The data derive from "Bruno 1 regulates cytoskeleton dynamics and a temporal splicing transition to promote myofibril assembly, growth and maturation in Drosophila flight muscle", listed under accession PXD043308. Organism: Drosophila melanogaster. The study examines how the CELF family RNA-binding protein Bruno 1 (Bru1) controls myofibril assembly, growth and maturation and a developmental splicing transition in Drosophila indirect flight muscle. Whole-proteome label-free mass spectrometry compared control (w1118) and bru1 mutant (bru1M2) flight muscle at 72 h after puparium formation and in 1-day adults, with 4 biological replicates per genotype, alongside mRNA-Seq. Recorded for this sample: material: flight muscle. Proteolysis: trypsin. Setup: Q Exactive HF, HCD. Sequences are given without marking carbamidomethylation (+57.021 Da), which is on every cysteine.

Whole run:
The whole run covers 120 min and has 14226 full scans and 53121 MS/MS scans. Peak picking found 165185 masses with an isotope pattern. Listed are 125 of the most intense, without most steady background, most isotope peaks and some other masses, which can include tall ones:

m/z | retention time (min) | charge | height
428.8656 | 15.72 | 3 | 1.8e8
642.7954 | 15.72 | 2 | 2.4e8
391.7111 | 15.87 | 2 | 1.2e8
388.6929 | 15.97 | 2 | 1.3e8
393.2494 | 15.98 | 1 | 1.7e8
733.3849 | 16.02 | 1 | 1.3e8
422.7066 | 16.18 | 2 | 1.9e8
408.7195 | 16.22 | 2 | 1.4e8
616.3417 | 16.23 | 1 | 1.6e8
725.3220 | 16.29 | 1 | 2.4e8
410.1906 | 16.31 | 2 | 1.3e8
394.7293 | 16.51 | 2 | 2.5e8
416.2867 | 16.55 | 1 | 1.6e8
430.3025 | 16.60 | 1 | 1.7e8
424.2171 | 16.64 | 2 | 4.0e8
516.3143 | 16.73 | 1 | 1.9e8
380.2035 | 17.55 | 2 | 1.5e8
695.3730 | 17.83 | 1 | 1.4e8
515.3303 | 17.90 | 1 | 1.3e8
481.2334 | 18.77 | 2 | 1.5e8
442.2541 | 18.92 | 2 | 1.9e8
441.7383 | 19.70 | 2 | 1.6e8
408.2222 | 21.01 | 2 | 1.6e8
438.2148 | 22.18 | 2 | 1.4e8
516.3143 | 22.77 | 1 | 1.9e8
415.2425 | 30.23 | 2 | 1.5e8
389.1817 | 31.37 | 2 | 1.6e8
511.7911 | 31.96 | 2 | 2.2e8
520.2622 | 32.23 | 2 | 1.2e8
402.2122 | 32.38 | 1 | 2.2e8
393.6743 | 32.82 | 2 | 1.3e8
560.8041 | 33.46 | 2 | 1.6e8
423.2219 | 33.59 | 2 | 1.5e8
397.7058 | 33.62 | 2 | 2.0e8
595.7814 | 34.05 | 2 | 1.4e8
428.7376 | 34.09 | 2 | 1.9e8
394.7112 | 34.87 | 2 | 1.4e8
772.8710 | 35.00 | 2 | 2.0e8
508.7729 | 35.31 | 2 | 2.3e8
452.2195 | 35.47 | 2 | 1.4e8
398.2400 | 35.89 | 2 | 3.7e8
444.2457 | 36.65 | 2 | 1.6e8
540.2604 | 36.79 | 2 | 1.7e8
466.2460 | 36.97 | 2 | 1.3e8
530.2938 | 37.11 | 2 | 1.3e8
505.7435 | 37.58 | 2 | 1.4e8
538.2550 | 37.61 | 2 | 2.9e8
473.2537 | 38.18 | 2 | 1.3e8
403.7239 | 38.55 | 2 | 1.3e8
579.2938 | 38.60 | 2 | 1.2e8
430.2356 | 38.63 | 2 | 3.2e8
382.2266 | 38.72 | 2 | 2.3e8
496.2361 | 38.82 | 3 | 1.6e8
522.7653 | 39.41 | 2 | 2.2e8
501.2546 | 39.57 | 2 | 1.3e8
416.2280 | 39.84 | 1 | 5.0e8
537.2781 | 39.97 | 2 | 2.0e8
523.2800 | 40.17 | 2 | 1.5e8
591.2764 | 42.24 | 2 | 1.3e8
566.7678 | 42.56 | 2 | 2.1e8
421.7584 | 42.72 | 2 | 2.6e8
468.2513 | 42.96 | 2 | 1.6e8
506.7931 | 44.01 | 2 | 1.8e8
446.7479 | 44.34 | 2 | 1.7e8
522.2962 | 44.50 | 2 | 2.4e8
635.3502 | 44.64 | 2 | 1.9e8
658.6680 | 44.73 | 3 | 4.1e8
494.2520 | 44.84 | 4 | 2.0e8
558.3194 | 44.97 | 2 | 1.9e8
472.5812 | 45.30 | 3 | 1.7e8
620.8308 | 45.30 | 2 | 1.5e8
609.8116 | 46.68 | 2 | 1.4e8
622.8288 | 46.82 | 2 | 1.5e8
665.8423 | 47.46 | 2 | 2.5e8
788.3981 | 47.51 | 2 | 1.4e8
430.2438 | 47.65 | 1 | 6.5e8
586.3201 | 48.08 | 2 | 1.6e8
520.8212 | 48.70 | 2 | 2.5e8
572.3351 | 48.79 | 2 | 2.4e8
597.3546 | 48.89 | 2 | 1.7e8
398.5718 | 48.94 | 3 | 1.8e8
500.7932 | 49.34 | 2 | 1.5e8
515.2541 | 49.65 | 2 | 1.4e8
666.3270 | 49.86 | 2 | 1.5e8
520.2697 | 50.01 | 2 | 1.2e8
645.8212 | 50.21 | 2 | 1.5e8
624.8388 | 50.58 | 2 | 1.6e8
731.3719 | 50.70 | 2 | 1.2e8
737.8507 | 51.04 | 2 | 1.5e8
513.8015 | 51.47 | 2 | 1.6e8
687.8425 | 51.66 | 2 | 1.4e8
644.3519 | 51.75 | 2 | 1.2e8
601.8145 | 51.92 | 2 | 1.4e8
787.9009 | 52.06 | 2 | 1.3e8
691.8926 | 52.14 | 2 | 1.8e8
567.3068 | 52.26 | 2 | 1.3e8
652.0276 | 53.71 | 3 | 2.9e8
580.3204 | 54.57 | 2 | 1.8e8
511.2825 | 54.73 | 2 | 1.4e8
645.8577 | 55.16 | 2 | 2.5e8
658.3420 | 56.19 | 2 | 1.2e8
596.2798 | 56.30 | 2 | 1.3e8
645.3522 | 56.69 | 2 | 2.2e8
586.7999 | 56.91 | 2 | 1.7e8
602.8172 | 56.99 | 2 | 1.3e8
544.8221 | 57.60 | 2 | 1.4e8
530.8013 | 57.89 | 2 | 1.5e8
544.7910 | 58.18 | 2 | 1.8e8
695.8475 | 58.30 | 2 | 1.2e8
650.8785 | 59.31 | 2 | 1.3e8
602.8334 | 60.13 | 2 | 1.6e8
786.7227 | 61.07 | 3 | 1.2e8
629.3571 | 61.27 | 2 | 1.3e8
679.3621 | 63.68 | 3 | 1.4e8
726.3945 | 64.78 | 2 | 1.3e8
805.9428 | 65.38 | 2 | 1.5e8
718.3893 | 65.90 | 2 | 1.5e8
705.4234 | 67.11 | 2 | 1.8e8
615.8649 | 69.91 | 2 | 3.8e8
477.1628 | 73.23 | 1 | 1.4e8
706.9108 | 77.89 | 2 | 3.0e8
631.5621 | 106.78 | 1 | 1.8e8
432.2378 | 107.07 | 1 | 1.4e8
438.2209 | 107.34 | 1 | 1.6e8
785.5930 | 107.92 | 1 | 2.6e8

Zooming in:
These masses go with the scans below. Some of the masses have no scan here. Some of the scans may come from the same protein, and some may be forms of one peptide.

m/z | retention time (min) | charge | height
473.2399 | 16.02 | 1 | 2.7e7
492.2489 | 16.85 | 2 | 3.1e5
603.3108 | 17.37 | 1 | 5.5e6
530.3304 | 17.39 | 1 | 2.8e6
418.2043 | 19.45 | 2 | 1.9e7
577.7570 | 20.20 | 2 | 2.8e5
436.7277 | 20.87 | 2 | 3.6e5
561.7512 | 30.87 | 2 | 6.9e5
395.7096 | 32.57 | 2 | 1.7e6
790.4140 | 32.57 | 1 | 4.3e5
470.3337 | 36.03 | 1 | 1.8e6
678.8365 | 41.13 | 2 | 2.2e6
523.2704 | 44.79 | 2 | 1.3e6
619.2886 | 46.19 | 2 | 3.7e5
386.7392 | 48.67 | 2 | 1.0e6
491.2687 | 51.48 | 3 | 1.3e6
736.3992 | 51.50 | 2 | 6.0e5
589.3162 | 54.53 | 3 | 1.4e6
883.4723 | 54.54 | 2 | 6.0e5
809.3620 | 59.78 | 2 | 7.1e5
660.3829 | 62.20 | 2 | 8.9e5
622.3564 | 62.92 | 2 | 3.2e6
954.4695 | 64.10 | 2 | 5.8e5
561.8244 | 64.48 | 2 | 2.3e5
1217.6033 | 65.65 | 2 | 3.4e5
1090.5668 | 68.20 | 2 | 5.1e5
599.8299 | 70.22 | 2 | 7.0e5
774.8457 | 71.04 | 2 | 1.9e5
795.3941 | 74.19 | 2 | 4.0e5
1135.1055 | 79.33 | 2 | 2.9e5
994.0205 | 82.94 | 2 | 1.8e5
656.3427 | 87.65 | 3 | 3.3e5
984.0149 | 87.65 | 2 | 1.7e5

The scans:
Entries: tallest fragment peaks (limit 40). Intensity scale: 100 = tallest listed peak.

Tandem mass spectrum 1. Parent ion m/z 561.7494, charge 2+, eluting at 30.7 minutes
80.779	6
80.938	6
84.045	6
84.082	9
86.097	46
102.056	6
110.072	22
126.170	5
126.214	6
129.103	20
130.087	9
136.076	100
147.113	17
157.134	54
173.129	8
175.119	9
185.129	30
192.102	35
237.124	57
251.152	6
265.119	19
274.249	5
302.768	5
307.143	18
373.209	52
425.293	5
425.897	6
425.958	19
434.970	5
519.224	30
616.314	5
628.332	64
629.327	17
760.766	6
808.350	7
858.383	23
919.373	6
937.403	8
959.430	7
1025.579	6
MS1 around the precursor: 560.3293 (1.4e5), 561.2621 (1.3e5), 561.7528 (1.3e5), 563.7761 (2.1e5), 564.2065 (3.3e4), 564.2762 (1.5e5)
Identified fragments: 136.08 [imm(Y)] | 628.33 [y6] | 237.12 [a2] | 373.21 [y3] | 858.38 [y8] | 129.10 [y1-H2O] | 265.12 [b2] | 147.11 [y1] | 130.09 [y1-NH3] | 84.08 [imm(K-NH3)] | 959.43 [y9] | 102.06 [imm(E)] | 84.05 [imm(E-H2O)]
Possible peptides: {"YTDDPSAPEK": "very high"}
From: leucine--tRNA ligase (LeuRS, Q8MRF8)

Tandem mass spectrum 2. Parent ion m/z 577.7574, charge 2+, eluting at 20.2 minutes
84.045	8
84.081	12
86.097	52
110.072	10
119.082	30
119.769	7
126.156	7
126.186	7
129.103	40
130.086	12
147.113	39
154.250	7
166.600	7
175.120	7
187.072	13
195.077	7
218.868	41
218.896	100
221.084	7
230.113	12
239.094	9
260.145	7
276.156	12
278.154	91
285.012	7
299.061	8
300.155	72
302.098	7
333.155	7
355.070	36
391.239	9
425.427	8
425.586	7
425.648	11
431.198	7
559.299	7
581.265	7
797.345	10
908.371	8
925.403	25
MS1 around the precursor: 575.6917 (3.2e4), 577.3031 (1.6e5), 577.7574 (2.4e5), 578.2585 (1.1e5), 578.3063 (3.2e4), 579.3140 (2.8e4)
Identified fragments: 925.40 [y7] | 230.11 [b2] | 797.35 [y6] | 908.37 [y7-NH3] | 84.05 [imm(E-H2O)] | 581.27 [y4] | 175.12 [y1]
Possible peptides: {"TQQTDENYR": "moderate"}
From: leucine--tRNA ligase (LeuRS, Q8MRF8), if the peptide is right

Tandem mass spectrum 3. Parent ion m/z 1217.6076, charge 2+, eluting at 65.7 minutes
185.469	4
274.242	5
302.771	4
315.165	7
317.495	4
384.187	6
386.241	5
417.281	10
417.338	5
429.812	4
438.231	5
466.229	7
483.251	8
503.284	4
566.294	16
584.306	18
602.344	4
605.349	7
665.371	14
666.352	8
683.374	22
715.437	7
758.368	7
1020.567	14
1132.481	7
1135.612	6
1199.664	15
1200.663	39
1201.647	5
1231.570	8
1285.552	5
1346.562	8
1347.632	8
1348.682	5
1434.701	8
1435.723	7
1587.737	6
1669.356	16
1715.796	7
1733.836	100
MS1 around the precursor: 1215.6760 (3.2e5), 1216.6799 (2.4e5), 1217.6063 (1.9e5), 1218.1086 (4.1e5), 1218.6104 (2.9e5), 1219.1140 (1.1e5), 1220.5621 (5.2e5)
Identified fragments: 1733.84 [y16] | 683.37 [b8-H2O] | 584.31 [b7-H2O] | 1020.57 [y9] | 1434.70 [y13] | 1715.80 [y16-H2O] | 715.44 [y6] | 315.17 [b4] | 1135.61 [y10] | 602.34 [y5] | 503.28 [y4]
Possible peptides: {"GTGVVTSVPSDSPDDYAALVDLQK": "high"}
From: leucine--tRNA ligase (LeuRS, Q8MRF8)

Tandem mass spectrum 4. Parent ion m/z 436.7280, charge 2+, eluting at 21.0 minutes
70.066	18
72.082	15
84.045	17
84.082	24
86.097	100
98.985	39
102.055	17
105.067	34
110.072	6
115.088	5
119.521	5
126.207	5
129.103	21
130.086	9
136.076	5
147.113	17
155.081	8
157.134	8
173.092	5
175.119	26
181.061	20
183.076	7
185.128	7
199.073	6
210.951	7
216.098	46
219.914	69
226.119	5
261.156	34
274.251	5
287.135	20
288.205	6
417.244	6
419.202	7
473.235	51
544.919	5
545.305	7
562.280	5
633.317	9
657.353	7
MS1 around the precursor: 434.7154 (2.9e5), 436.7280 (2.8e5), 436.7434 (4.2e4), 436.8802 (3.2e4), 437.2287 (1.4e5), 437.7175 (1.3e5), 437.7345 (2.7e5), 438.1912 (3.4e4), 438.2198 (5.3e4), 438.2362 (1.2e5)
Identified fragments: 86.10 [imm(L/I)] | 473.24 [y4] | 216.10 [b2] | 261.16 [y2] | 84.08 [imm(K-NH3)] | 129.10 [y1-H2O] | 287.14 [b3] | 70.07 [imm(P)] | 147.11 [y1] | 84.05 [imm(Q-NH3)] | 130.09 [y1-NH3] | 157.13 [AL-CO internal] | 657.35 [y6] | 185.13 [AL internal] | 199.07 [b2-NH3]
Possible peptides: {"SQALPDNK": "very high"}
From: leucine--tRNA ligase (LeuRS, Q8MRF8)

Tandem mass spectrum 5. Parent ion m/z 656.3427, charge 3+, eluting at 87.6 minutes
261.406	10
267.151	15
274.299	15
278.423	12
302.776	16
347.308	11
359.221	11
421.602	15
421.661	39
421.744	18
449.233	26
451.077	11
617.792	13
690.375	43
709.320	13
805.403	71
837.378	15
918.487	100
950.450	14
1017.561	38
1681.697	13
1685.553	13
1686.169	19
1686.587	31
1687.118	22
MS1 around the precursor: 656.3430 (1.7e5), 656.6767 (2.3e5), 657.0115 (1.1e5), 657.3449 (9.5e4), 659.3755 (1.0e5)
Identified fragments: 918.49 [y9] | 805.40 [y8] | 690.38 [y7] | 1017.56 [y10] | 449.23 [y5] | 267.15 [a2] | 837.38 [b7] | 950.45 [b8] | 709.32 [b6]
Possible peptides: {"FFDDLAQLVLDLQSGSAK": "high"}
From: Phagocyte signaling-impaired protein (psidin, Q9VDQ7)

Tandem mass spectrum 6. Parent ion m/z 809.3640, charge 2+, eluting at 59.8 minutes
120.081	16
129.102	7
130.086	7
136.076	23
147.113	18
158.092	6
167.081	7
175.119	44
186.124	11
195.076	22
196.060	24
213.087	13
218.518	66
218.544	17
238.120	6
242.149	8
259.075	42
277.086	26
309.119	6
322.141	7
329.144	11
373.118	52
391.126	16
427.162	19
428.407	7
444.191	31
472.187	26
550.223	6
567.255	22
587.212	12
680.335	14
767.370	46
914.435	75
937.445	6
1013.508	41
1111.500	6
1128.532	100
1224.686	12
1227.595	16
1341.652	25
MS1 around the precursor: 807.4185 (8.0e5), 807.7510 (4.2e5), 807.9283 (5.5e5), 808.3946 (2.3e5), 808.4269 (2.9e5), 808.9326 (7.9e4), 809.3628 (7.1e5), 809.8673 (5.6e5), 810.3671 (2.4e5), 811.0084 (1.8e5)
Identified fragments: 1128.53 [y9] | 914.44 [y7] | 373.12 [b3-H2O] | 767.37 [y6] | 175.12 [y1] | 259.08 [b2-H2O] | 1013.51 [y8] | 277.09 [b2] | 472.19 [b4-H2O] | 1341.65 [y11] | 136.08 [imm(Y)] | 567.26 [y4] | 120.08 [imm(F)] | 1227.60 [y10] | 391.13 [b3] | 680.34 [y5] | 213.09 [b2-CH4SO] | 587.21 [b5-H2O] | 329.14 [NVD internal] | 1111.50 [y9-NH3] | 550.22 [y4-NH3] | 158.09 [y1-NH3]
Possible peptides: {"EM[Oxidation]NVDVFSLNYDR": "very high"}
From: Ubiquinone biosynthesis monooxygenase COQ6, mitochondrial (Coq6, Q9VMQ5)

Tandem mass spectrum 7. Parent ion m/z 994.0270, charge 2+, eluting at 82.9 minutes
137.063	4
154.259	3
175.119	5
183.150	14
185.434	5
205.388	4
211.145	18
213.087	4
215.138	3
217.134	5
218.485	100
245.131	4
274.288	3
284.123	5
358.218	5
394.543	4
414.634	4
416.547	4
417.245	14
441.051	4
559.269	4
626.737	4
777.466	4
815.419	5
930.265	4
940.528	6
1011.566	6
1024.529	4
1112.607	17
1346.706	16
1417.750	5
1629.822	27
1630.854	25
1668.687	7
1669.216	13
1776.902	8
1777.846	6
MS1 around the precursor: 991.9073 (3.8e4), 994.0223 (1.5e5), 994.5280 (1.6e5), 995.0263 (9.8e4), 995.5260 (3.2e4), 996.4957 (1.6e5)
Identified fragments: 1629.82 [y15] | 211.15 [b2] | 1112.61 [y10] | 1346.71 [y12] | 183.15 [a2] | 1776.90 [y16] | 940.53 [y8] | 1011.57 [y9] | 284.12 [PDA internal] | 1417.75 [y13] | 815.42 [y15++] | 175.12 [y1] | 358.22 [b3] | 777.47 [y7]
Possible peptides: {"LPFPDASFTAYTIAFGIR": "high"}
From: 2-methoxy-6-polyprenyl-1,4-benzoquinol methylase, mitochondrial (Coq5, Q9VYF8)

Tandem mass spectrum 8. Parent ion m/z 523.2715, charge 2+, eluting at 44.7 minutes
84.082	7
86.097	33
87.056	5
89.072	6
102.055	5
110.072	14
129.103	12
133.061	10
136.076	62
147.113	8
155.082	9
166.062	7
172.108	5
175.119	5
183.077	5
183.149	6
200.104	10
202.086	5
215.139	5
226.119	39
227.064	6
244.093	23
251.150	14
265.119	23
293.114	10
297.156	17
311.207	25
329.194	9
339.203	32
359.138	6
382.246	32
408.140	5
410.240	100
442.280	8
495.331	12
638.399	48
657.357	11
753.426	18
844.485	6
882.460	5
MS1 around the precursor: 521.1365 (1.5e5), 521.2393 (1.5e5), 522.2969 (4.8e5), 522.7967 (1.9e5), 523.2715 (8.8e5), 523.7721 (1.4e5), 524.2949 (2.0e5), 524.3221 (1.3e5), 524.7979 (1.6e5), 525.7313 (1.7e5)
Identified fragments: 136.08 [imm(Y)] | 638.40 [y6] | 86.10 [imm(L/I)] | 265.12 [a2] | 753.43 [y7] | 293.11 [b2] | 329.19 [y3] | 442.28 [y4] | 408.14 [b3] | 175.12 [y1] | 102.06 [imm(E)]
Possible peptides: {"YEDPVLGPR": "very high"}
From: leucine--tRNA ligase (LeuRS, Q8MRF8)

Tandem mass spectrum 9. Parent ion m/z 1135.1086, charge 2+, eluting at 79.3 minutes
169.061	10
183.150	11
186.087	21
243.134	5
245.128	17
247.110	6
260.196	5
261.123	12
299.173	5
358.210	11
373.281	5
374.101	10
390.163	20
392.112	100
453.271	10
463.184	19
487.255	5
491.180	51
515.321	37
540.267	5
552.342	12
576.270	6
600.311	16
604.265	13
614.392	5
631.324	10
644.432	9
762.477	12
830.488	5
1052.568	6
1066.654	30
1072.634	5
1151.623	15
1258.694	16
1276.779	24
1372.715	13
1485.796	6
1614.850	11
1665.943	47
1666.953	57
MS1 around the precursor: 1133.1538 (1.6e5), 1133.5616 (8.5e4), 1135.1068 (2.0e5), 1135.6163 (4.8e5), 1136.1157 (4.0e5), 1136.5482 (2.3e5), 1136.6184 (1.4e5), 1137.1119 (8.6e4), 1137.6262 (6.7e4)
Identified fragments: 392.11 [b3] | 1666.95 [y15 13C] | 491.18 [b4] | 1665.94 [y15] | 515.32 [y5] | 1066.65 [y10] | 1276.78 [y12] | 390.16 [PYE internal] | 463.18 [a4] | 604.27 [b5] | 552.34 [PIIEV internal] | 261.12 [PY internal] | 453.27 [PIIE internal] | 374.10 [b3-H2O] | 247.11 [M[Oxidation]V internal] | 576.27 [a5] | 243.13 [IE internal] | 614.39 [y6] | 540.27 [b5-CH4SO]
Possible peptides: {"DEM[Oxidation]VLPYEPIPIIEVPTLGK": "high"}
From: leucine--tRNA ligase (LeuRS, Q8MRF8)
Looks chimeric with: GQLPFIELNGEEIADSAIIIK (2+, m/z 1135.62): 186.09 [b2] | 260.20 [y2] | 299.17 [b3] | 373.28 [y3] | 644.43 [y6] | 1258.69 [y12] | 1614.85 [y15]

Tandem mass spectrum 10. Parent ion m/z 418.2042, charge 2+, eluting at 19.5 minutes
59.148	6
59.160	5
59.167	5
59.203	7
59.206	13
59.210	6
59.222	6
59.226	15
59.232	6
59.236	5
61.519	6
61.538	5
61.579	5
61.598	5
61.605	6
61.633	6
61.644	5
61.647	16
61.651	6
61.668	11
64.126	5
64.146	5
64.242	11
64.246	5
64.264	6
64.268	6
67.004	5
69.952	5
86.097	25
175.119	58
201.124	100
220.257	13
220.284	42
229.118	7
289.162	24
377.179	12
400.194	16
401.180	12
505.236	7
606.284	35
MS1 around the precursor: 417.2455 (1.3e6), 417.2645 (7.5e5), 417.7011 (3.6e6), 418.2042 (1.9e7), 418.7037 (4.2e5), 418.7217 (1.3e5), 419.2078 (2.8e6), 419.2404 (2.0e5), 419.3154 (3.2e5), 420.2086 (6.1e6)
Identified fragments: no ion series assigned
Possible peptides: none found

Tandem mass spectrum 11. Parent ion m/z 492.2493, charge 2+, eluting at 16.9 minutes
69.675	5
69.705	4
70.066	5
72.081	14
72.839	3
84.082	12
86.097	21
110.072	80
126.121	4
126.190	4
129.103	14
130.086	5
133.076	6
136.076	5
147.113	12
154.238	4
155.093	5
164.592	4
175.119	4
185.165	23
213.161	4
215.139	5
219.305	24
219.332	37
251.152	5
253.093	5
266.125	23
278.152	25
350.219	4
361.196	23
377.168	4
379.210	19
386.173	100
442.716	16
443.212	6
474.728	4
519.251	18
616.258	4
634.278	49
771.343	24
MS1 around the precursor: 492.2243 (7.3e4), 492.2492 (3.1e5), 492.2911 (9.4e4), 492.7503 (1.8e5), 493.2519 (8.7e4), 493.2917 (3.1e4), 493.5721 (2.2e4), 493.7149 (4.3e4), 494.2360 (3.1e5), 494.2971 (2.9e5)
Identified fragments: 386.17 [y6++] | 110.07 [imm(H)] | 634.28 [y5] | 771.34 [y6] | 185.17 [a2] | 86.10 [imm(L/I)] | 519.25 [y4] | 442.72 [y7++] | 72.08 [imm(V)] | 251.15 [LH internal] | 253.09 [HD internal] | 377.17 [y6-H2O++] | 213.16 [b2] | 350.22 [b3] | 175.12 [y1]
Possible peptides: {"VLHDETNR": "very high"}
From: Probable cytochrome P450 4s3 (Cyp4s3, Q9VXY0)

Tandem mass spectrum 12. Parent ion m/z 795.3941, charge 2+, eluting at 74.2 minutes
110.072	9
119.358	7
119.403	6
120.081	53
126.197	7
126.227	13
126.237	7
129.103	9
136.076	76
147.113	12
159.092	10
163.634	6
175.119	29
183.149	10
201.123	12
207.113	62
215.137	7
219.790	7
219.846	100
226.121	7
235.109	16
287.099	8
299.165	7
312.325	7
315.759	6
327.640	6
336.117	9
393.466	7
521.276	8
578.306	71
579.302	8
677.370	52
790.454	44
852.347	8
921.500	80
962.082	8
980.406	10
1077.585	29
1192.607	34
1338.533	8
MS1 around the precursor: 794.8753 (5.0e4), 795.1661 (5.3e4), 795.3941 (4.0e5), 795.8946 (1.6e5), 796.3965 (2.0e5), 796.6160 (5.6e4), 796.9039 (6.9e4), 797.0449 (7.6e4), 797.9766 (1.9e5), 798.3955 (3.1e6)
Identified fragments: 921.50 [y9] | 136.08 [imm(Y)] | 578.31 [y6] | 207.11 [a2] | 120.08 [imm(F)] | 677.37 [y7] | 790.45 [y8] | 1192.61 [y12] | 175.12 [y1] | 1077.59 [y11] | 235.11 [b2] | 336.12 [YDG internal] | 521.28 [y5]
Possible peptides: {"SFYDGVMLVGAFAGR": "very high"}
From: leucine--tRNA ligase (LeuRS, Q8MRF8)

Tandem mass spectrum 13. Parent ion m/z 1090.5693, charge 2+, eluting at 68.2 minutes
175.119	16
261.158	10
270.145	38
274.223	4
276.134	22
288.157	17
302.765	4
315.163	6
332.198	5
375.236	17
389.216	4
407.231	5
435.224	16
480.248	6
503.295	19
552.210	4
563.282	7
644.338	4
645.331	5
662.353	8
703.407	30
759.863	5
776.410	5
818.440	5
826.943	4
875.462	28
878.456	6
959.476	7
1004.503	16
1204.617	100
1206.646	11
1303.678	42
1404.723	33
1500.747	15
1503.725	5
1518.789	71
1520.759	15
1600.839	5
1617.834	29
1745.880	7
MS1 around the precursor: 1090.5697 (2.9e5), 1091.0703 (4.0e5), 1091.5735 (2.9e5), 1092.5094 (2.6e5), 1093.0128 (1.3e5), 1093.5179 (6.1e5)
Identified fragments: 1204.62 [y11] | 1518.79 [y14] | 1303.68 [y12] | 270.15 [b3-H2O] | 1404.72 [y13] | 703.41 [y6] | 1617.83 [y15] | 875.46 [y8] | 276.13 [FQ internal] | 503.30 [y4] | 288.16 [b3] | 375.24 [y3] | 435.22 [b4] | 1004.50 [y9] | 175.12 [y1] | 1500.75 [y14-H2O] | 261.16 [LF internal] | 662.35 [b6] | 563.28 [b5] | 1745.88 [y16] | 959.48 [b9-NH3] | 407.23 [a4] | 818.44 [y7] | 1600.84 [y15-NH3] | 645.33 [b6-NH3] | 644.34 [b6-H2O] | 389.22 [LFQ internal]
Possible peptides: {"SSLFQVNTVISEGDTVQSLR": "very high"}
From: leucine--tRNA ligase (LeuRS, Q8MRF8)

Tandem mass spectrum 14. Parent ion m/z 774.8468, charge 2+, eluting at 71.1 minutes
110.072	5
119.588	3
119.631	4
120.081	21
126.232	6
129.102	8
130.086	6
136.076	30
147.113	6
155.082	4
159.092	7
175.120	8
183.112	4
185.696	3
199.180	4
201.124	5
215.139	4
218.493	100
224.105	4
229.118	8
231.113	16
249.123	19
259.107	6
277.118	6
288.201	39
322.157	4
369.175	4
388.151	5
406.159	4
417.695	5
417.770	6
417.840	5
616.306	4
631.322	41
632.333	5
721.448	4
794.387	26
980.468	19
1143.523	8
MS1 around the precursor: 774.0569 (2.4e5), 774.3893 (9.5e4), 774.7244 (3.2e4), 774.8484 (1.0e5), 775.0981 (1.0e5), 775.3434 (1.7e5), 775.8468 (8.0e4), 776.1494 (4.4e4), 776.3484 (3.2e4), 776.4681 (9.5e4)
Identified fragments: 631.32 [y5] | 288.20 [y2] | 136.08 [imm(Y)] | 794.39 [y6] | 120.08 [imm(F)] | 980.47 [y7] | 249.12 [a2] | 229.12 [DL internal] | 1143.52 [y8] | 175.12 [y1] | 159.09 [imm(W)] | 259.11 [b2-H2O] | 277.12 [b2] | 201.12 [DL-CO internal] | 388.15 [b3-H2O] | 406.16 [b3]
Possible peptides: {"EFEYWYPMDLR": "very high"}
From: leucine--tRNA ligase (LeuRS, Q8MRF8)

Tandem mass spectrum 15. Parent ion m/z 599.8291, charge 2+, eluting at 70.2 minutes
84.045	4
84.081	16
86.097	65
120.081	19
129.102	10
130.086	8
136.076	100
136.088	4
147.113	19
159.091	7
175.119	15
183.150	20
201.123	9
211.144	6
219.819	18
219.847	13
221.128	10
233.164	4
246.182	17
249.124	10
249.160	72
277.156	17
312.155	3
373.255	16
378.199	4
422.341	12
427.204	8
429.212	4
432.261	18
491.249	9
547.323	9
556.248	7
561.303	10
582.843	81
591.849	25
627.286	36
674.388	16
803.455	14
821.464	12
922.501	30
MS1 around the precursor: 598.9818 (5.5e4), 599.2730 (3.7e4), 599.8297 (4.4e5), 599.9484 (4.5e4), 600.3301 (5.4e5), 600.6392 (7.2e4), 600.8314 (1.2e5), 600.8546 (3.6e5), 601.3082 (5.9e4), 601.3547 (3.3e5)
Identified fragments: 136.08 [imm(Y)] | 249.16 [a2] | 86.10 [imm(L/I)] | 922.50 [y7] | 147.11 [y1] | 120.08 [imm(F)] | 432.26 [y3] | 246.18 [y2] | 277.16 [b2] | 674.39 [y5] | 84.08 [imm(K-NH3)] | 821.46 [y6] | 561.30 [y4] | 221.13 [TF-CO internal] | 249.12 [TF internal] | 129.10 [y1-H2O] | 491.25 [TFIE internal] | 130.09 [y1-NH3] | 159.09 [imm(W)] | 429.21 [IEW internal] | 84.05 [imm(E-H2O)] | 378.20 [b3]
Possible peptides: {"LYTFIEWVK": "very high"}
From: leucine--tRNA ligase (LeuRS, Q8MRF8)

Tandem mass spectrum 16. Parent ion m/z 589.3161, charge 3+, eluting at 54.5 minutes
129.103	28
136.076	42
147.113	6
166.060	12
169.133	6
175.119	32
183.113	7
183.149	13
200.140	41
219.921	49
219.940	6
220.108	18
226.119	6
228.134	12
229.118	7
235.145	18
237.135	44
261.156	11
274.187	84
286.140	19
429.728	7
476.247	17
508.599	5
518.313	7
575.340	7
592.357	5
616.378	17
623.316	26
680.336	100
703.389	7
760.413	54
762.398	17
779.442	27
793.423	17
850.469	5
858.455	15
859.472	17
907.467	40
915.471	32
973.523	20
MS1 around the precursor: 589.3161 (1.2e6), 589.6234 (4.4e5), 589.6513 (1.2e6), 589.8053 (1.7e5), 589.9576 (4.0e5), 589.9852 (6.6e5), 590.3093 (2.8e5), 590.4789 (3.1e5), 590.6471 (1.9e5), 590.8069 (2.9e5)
Identified fragments: 680.34 [y6] | 274.19 [y2] | 760.41 [b8] | 237.14 [b2] | 200.14 [NL-CO internal] | 907.47 [y8] | 175.12 [y1] | 623.32 [y5] | 973.52 [b10] | 793.42 [y7] | 859.47 [b9] | 476.25 [y4] | 228.13 [NL internal] | 518.31 [b5] | 703.39 [b7]
Possible peptides: {"VHPLAGQGVNLGFSDVR": "very high"}
From: Ubiquinone biosynthesis monooxygenase COQ6, mitochondrial (Coq6, Q9VMQ5)

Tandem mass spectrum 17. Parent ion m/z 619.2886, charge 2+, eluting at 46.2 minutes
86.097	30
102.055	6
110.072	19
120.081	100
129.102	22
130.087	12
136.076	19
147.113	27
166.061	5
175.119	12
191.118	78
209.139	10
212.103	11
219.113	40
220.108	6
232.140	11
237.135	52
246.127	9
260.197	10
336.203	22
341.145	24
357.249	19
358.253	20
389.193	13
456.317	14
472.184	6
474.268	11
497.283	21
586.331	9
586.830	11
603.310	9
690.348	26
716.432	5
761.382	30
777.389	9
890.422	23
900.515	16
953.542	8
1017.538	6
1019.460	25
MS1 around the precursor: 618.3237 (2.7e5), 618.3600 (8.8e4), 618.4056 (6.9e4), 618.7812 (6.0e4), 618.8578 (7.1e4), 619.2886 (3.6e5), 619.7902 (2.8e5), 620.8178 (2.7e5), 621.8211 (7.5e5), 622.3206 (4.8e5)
Identified fragments: 120.08 [imm(F)] | 191.12 [a2] | 219.11 [b2] | 761.38 [y7] | 86.10 [imm(L/I)] | 690.35 [y6] | 1019.46 [y9] | 890.42 [y8] | 175.12 [y1] | 474.27 [y4] | 232.14 [y2] | 603.31 [y5] | 102.06 [imm(E)]
Possible peptides: {"AFEEASELEGR": "very high"}
From: Probable cytochrome P450 4s3 (Cyp4s3, Q9VXY0)

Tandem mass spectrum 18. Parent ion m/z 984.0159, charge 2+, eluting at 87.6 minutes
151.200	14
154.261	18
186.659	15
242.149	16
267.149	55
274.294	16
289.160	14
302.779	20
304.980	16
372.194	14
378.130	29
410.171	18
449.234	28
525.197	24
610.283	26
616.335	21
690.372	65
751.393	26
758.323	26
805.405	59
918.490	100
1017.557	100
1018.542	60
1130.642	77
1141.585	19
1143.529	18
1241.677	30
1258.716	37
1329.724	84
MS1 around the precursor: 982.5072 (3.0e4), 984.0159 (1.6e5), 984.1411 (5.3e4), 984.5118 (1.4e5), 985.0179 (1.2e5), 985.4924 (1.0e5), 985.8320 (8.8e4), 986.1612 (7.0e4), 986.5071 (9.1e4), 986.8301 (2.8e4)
The same neutral mass as scan 5, in a different charge state and at about the same time. The peaks in common include scan 5's y5, y7, y8, y9 and y10.
Identified fragments: 1017.56 [y10] | 918.49 [y9] | 1130.64 [y11] | 690.37 [y7] | 805.41 [y8] | 267.15 [a2] | 1241.68 [y12-NH3] | 378.13 [FDD internal] | 449.23 [y5] | 525.20 [b4] | 410.17 [b3] | 242.15 [QL internal]
Possible peptides: {"FFDDLAQLVLDLQSGSAK": "high"}
From: Phagocyte signaling-impaired protein (psidin, Q9VDQ7)

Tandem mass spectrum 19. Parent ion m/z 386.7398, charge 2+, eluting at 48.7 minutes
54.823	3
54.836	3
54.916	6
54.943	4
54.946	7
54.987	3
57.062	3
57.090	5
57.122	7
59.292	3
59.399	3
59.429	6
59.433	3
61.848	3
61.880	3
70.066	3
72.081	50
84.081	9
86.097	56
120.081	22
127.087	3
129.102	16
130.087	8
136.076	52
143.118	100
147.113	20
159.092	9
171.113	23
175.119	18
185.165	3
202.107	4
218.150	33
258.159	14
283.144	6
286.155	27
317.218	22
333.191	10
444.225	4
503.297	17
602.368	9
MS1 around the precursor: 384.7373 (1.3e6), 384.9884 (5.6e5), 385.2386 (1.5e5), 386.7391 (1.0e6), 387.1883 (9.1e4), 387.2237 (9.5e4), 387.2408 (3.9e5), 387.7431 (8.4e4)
Identified fragments: 143.12 [a2] | 86.10 [imm(L/I)] | 72.08 [imm(V)] | 218.15 [y2] | 286.16 [VW internal] | 171.11 [b2] | 317.22 [y3] | 147.11 [y1] | 503.30 [y4] | 129.10 [y1-H2O] | 258.16 [VW-CO internal] | 602.37 [y5] | 159.09 [imm(W)] | 84.08 [imm(K-NH3)] | 130.09 [y1-NH3]
Possible peptides: {"GLVWVAK": "very high"}
From: leucine--tRNA ligase (LeuRS, Q8MRF8)

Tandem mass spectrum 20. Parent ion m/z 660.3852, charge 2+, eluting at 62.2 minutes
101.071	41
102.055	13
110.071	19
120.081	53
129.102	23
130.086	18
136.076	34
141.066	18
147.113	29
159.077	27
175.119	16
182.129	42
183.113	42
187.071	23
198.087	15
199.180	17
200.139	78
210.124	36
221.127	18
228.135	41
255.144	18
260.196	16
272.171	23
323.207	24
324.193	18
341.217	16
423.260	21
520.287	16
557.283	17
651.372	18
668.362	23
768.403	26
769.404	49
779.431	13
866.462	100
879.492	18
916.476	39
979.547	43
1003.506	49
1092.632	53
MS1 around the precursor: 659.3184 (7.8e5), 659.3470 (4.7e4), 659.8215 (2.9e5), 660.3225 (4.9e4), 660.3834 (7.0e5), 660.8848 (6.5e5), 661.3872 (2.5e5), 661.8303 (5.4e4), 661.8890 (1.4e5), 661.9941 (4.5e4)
Identified fragments: 866.46 [y7] | 200.14 [a2] | 1092.63 [y9] | 979.55 [y8] | 101.07 [a1] | 228.14 [b2] | 210.12 [b2-H2O] | 136.08 [imm(Y)] | 147.11 [y1] | 323.21 [b3-H2O] | 129.10 [y1-H2O] | 423.26 [y3] | 324.19 [b3-NH3] | 651.37 [prec-H2O++] | 879.49 [b8-H2O] | 130.09 [y1-NH3] | 341.22 [b3] | 260.20 [y2] | 102.06 [imm(E)] | 779.43 [y6]
Possible peptides: {"QVLISNLEYLK": "very high"}
From: leucine--tRNA ligase (LeuRS, Q8MRF8)

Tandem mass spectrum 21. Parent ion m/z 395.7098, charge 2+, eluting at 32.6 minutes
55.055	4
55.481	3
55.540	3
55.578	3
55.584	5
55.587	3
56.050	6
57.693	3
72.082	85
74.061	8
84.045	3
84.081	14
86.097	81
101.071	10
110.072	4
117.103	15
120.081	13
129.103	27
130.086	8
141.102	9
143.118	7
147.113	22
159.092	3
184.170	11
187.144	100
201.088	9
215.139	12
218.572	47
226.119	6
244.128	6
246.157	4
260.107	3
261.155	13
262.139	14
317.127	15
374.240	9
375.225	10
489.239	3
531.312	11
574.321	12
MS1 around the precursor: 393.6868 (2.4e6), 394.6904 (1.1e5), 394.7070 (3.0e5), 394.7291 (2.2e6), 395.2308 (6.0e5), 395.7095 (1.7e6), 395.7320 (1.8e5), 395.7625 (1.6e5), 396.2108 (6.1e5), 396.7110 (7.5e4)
Identified fragments: 72.08 [imm(V)] | 86.10 [imm(L/I)] | 129.10 [y1-H2O] | 147.11 [y1] | 317.13 [b3] | 84.08 [imm(K-NH3)] | 262.14 [y2] | 531.31 [y5] | 375.23 [y3] | 130.09 [y1-NH3] | 244.13 [y2-H2O] | 260.11 [b2]
Possible peptides: {"VCGVLDK": "very high"}
From: Ubiquinone biosynthesis monooxygenase COQ6, mitochondrial (Coq6, Q9VMQ5)

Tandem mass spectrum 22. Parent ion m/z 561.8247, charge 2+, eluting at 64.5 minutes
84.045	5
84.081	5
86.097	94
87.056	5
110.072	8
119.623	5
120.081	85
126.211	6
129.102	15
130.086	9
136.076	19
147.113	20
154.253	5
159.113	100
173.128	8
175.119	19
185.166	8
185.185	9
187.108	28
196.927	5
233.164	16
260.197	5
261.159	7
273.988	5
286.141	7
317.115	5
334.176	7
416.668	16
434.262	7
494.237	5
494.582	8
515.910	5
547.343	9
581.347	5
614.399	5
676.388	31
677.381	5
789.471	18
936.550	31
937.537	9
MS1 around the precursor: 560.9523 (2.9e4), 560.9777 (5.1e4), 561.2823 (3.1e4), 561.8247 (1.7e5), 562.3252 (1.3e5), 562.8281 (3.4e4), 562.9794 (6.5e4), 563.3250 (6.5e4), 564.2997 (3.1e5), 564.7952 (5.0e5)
Identified fragments: 159.11 [a2] | 86.10 [imm(L/I)] | 120.08 [imm(F)] | 936.55 [y8] | 676.39 [y6] | 187.11 [b2] | 147.11 [y1] | 789.47 [y7] | 233.16 [FL-CO internal] | 129.10 [y1-H2O] | 547.34 [y5] | 130.09 [y1-NH3] | 261.16 [FL internal] | 434.26 [y4] | 334.18 [b3] | 84.05 [imm(E-H2O)] | 84.08 [imm(K-NH3)] | 260.20 [y2]
Possible peptides: {"SVFLELSSLK": "very high"}
From: Golgi pH regulator (GPHR, Q3ZAN1)

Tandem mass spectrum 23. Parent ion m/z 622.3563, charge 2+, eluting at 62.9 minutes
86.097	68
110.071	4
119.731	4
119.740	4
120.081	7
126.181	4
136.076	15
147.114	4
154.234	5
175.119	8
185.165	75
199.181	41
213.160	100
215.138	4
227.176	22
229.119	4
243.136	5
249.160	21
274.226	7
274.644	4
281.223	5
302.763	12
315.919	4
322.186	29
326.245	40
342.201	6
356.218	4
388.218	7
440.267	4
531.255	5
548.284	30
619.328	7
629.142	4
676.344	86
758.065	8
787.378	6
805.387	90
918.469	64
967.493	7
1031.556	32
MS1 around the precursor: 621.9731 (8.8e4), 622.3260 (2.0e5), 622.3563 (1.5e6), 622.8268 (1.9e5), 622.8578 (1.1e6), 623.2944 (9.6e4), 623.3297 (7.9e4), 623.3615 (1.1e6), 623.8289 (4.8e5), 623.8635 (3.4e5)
Identified fragments: 213.16 [b2] | 805.39 [y7] | 676.34 [y6] | 185.17 [a2] | 86.10 [imm(L/I)] | 918.47 [y8] | 199.18 [LL-CO internal] | 326.25 [b3] | 1031.56 [y9] | 548.28 [y4] | 322.19 [y2] | 227.18 [LL internal] | 175.12 [y1] | 619.33 [y5] | 120.08 [imm(F)] | 787.38 [y7-H2O] | 531.26 [y4-NH3] | 243.14 [LE internal] | 356.22 [LLE internal] | 215.14 [LE-CO internal]
Possible peptides: {"VLLLEGAPEFR": "very high"}
From: Ubiquinone biosynthesis monooxygenase COQ6, mitochondrial (Coq6, Q9VMQ5)

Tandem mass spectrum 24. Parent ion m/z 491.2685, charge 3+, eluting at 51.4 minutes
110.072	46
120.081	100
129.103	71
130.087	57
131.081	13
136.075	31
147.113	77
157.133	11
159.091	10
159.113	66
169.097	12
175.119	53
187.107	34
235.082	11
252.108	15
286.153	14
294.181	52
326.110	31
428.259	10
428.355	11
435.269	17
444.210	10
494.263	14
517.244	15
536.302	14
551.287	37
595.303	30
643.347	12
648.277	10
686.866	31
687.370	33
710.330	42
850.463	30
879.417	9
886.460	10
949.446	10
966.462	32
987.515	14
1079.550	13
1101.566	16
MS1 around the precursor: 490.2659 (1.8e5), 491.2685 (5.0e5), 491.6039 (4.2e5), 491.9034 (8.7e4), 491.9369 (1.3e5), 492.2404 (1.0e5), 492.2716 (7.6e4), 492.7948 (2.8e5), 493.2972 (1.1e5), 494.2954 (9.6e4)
Identified fragments: 120.08 [imm(F)] | 147.11 [y1] | 129.10 [y1-H2O] | 159.11 [a2] | 130.09 [y1-NH3] | 294.18 [y2] | 110.07 [imm(H)] | 551.29 [y9++] | 187.11 [b2] | 687.37 [y12++ 13C] | 686.87 [y12++] | 850.46 [y7] | 1101.57 [y9] | 252.11 [NH internal] | 494.26 [y8++] | 987.52 [y8] | 536.30 [y4] | 169.10 [b2-H2O] | 643.35 [y11++] | 444.21 [NSIE internal]
Possible peptides: {"VSAINHNSIELFK": "very high"}
From: Ubiquinone biosynthesis monooxygenase COQ6, mitochondrial (Coq6, Q9VMQ5)

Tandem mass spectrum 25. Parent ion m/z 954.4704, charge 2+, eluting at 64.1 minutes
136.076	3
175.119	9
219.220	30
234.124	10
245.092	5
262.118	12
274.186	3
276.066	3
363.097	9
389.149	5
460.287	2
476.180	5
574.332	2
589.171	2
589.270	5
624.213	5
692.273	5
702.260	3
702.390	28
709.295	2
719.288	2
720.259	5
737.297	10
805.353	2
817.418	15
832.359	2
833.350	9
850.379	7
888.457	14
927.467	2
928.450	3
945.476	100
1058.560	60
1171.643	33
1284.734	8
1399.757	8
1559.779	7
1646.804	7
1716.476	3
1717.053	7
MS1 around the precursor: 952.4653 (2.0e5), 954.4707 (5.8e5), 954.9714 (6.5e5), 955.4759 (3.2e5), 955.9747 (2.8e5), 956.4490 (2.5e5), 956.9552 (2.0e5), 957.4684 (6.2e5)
Identified fragments: 945.48 [y10] | 1058.56 [y11] | 1171.64 [y12] | 702.39 [y7] | 817.42 [y8] | 888.46 [y9] | 262.12 [b2] | 737.30 [b6] | 234.12 [a2] | 833.35 [b7-NH3] | 175.12 [y1] | 363.10 [SCD internal] | 1284.73 [y13] | 1399.76 [y14] | 850.38 [b7] | 1646.80 [y16] | 1559.78 [y15] | 624.21 [b5] | 476.18 [SCDL internal] | 389.15 [CDL internal] | 245.09 [b2-NH3] | 720.26 [b6-NH3] | 276.07 [CD internal] | 274.19 [y2] | 928.45 [y10-NH3] | 574.33 [y5] | 460.29 [y4] | 719.29 [b6-H2O] | 832.36 [b7-H2O] | 927.47 [y10-H2O] | 709.30 [a6]
Possible peptides: {"NFSCDLLIGADGANSVVR": "very high"}
From: Ubiquinone biosynthesis monooxygenase COQ6, mitochondrial (Coq6, Q9VMQ5)

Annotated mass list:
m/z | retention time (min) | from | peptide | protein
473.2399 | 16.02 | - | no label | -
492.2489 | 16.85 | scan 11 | VLHDETNR | Cyp4s3
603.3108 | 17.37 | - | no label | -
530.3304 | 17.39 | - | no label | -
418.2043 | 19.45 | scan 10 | no label | -
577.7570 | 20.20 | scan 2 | TQQTDENYR (uncertain) | LeuRS, if the peptide is right
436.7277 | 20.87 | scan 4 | SQALPDNK | LeuRS
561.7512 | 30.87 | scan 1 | YTDDPSAPEK | LeuRS
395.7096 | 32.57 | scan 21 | VCGVLDK | Coq6
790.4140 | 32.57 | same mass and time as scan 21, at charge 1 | VCGVLDK | Coq6
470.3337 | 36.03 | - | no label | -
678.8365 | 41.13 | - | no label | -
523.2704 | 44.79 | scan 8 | YEDPVLGPR | LeuRS
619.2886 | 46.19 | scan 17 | AFEEASELEGR | Cyp4s3
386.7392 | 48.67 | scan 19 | GLVWVAK | LeuRS
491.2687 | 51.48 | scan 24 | VSAINHNSIELFK | Coq6
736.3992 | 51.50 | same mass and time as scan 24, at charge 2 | VSAINHNSIELFK | Coq6
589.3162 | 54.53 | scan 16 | VHPLAGQGVNLGFSDVR | Coq6
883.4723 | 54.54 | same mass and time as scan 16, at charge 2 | VHPLAGQGVNLGFSDVR | Coq6
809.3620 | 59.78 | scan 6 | EM[Oxidation]NVDVFSLNYDR | Coq6
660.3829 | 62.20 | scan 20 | QVLISNLEYLK | LeuRS
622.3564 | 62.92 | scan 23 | VLLLEGAPEFR | Coq6
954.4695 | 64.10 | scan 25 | NFSCDLLIGADGANSVVR | Coq6
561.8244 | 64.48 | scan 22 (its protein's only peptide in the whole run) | SVFLELSSLK | GPHR (rests on one peptide)
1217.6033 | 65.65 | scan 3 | GTGVVTSVPSDSPDDYAALVDLQK | LeuRS
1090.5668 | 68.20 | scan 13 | SSLFQVNTVISEGDTVQSLR | LeuRS
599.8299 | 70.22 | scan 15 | LYTFIEWVK | LeuRS
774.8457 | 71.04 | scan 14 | EFEYWYPMDLR | LeuRS
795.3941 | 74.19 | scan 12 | SFYDGVMLVGAFAGR | LeuRS
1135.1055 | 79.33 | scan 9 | DEM[Oxidation]VLPYEPIPIIEVPTLGK | LeuRS
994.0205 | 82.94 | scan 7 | LPFPDASFTAYTIAFGIR | Coq5
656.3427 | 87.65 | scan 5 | FFDDLAQLVLDLQSGSAK | psidin
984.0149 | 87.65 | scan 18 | FFDDLAQLVLDLQSGSAK | psidin

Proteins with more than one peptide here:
- Scans 1, 3, 4, 8, 9, 12, 13, 14, 15, 19 and 20: 11 peptides of leucine--tRNA ligase (LeuRS, Q8MRF8). These scans cover residues 385-408, 420-439, 471-485, 662-672, 768-776, 941-947, 967-974, 1023-1033, 1045-1054, 1085-1104 and 1125-1133 of its 1182 residues. Scan 2 may belong here too.
- Scans 6, 16, 21, 23, 24 and 25: 6 peptides of Ubiquinone biosynthesis monooxygenase COQ6, mitochondrial (Coq6, Q9VMQ5). These scans cover residues 78-88, 100-112, 207-224, 226-238, 343-349 and 379-395 of its 477 residues.
- Scans 11 and 17: 2 peptides of Probable cytochrome P450 4s3 (Cyp4s3, Q9VXY0). These scans cover residues 237-244 and 333-343 of its 495 residues.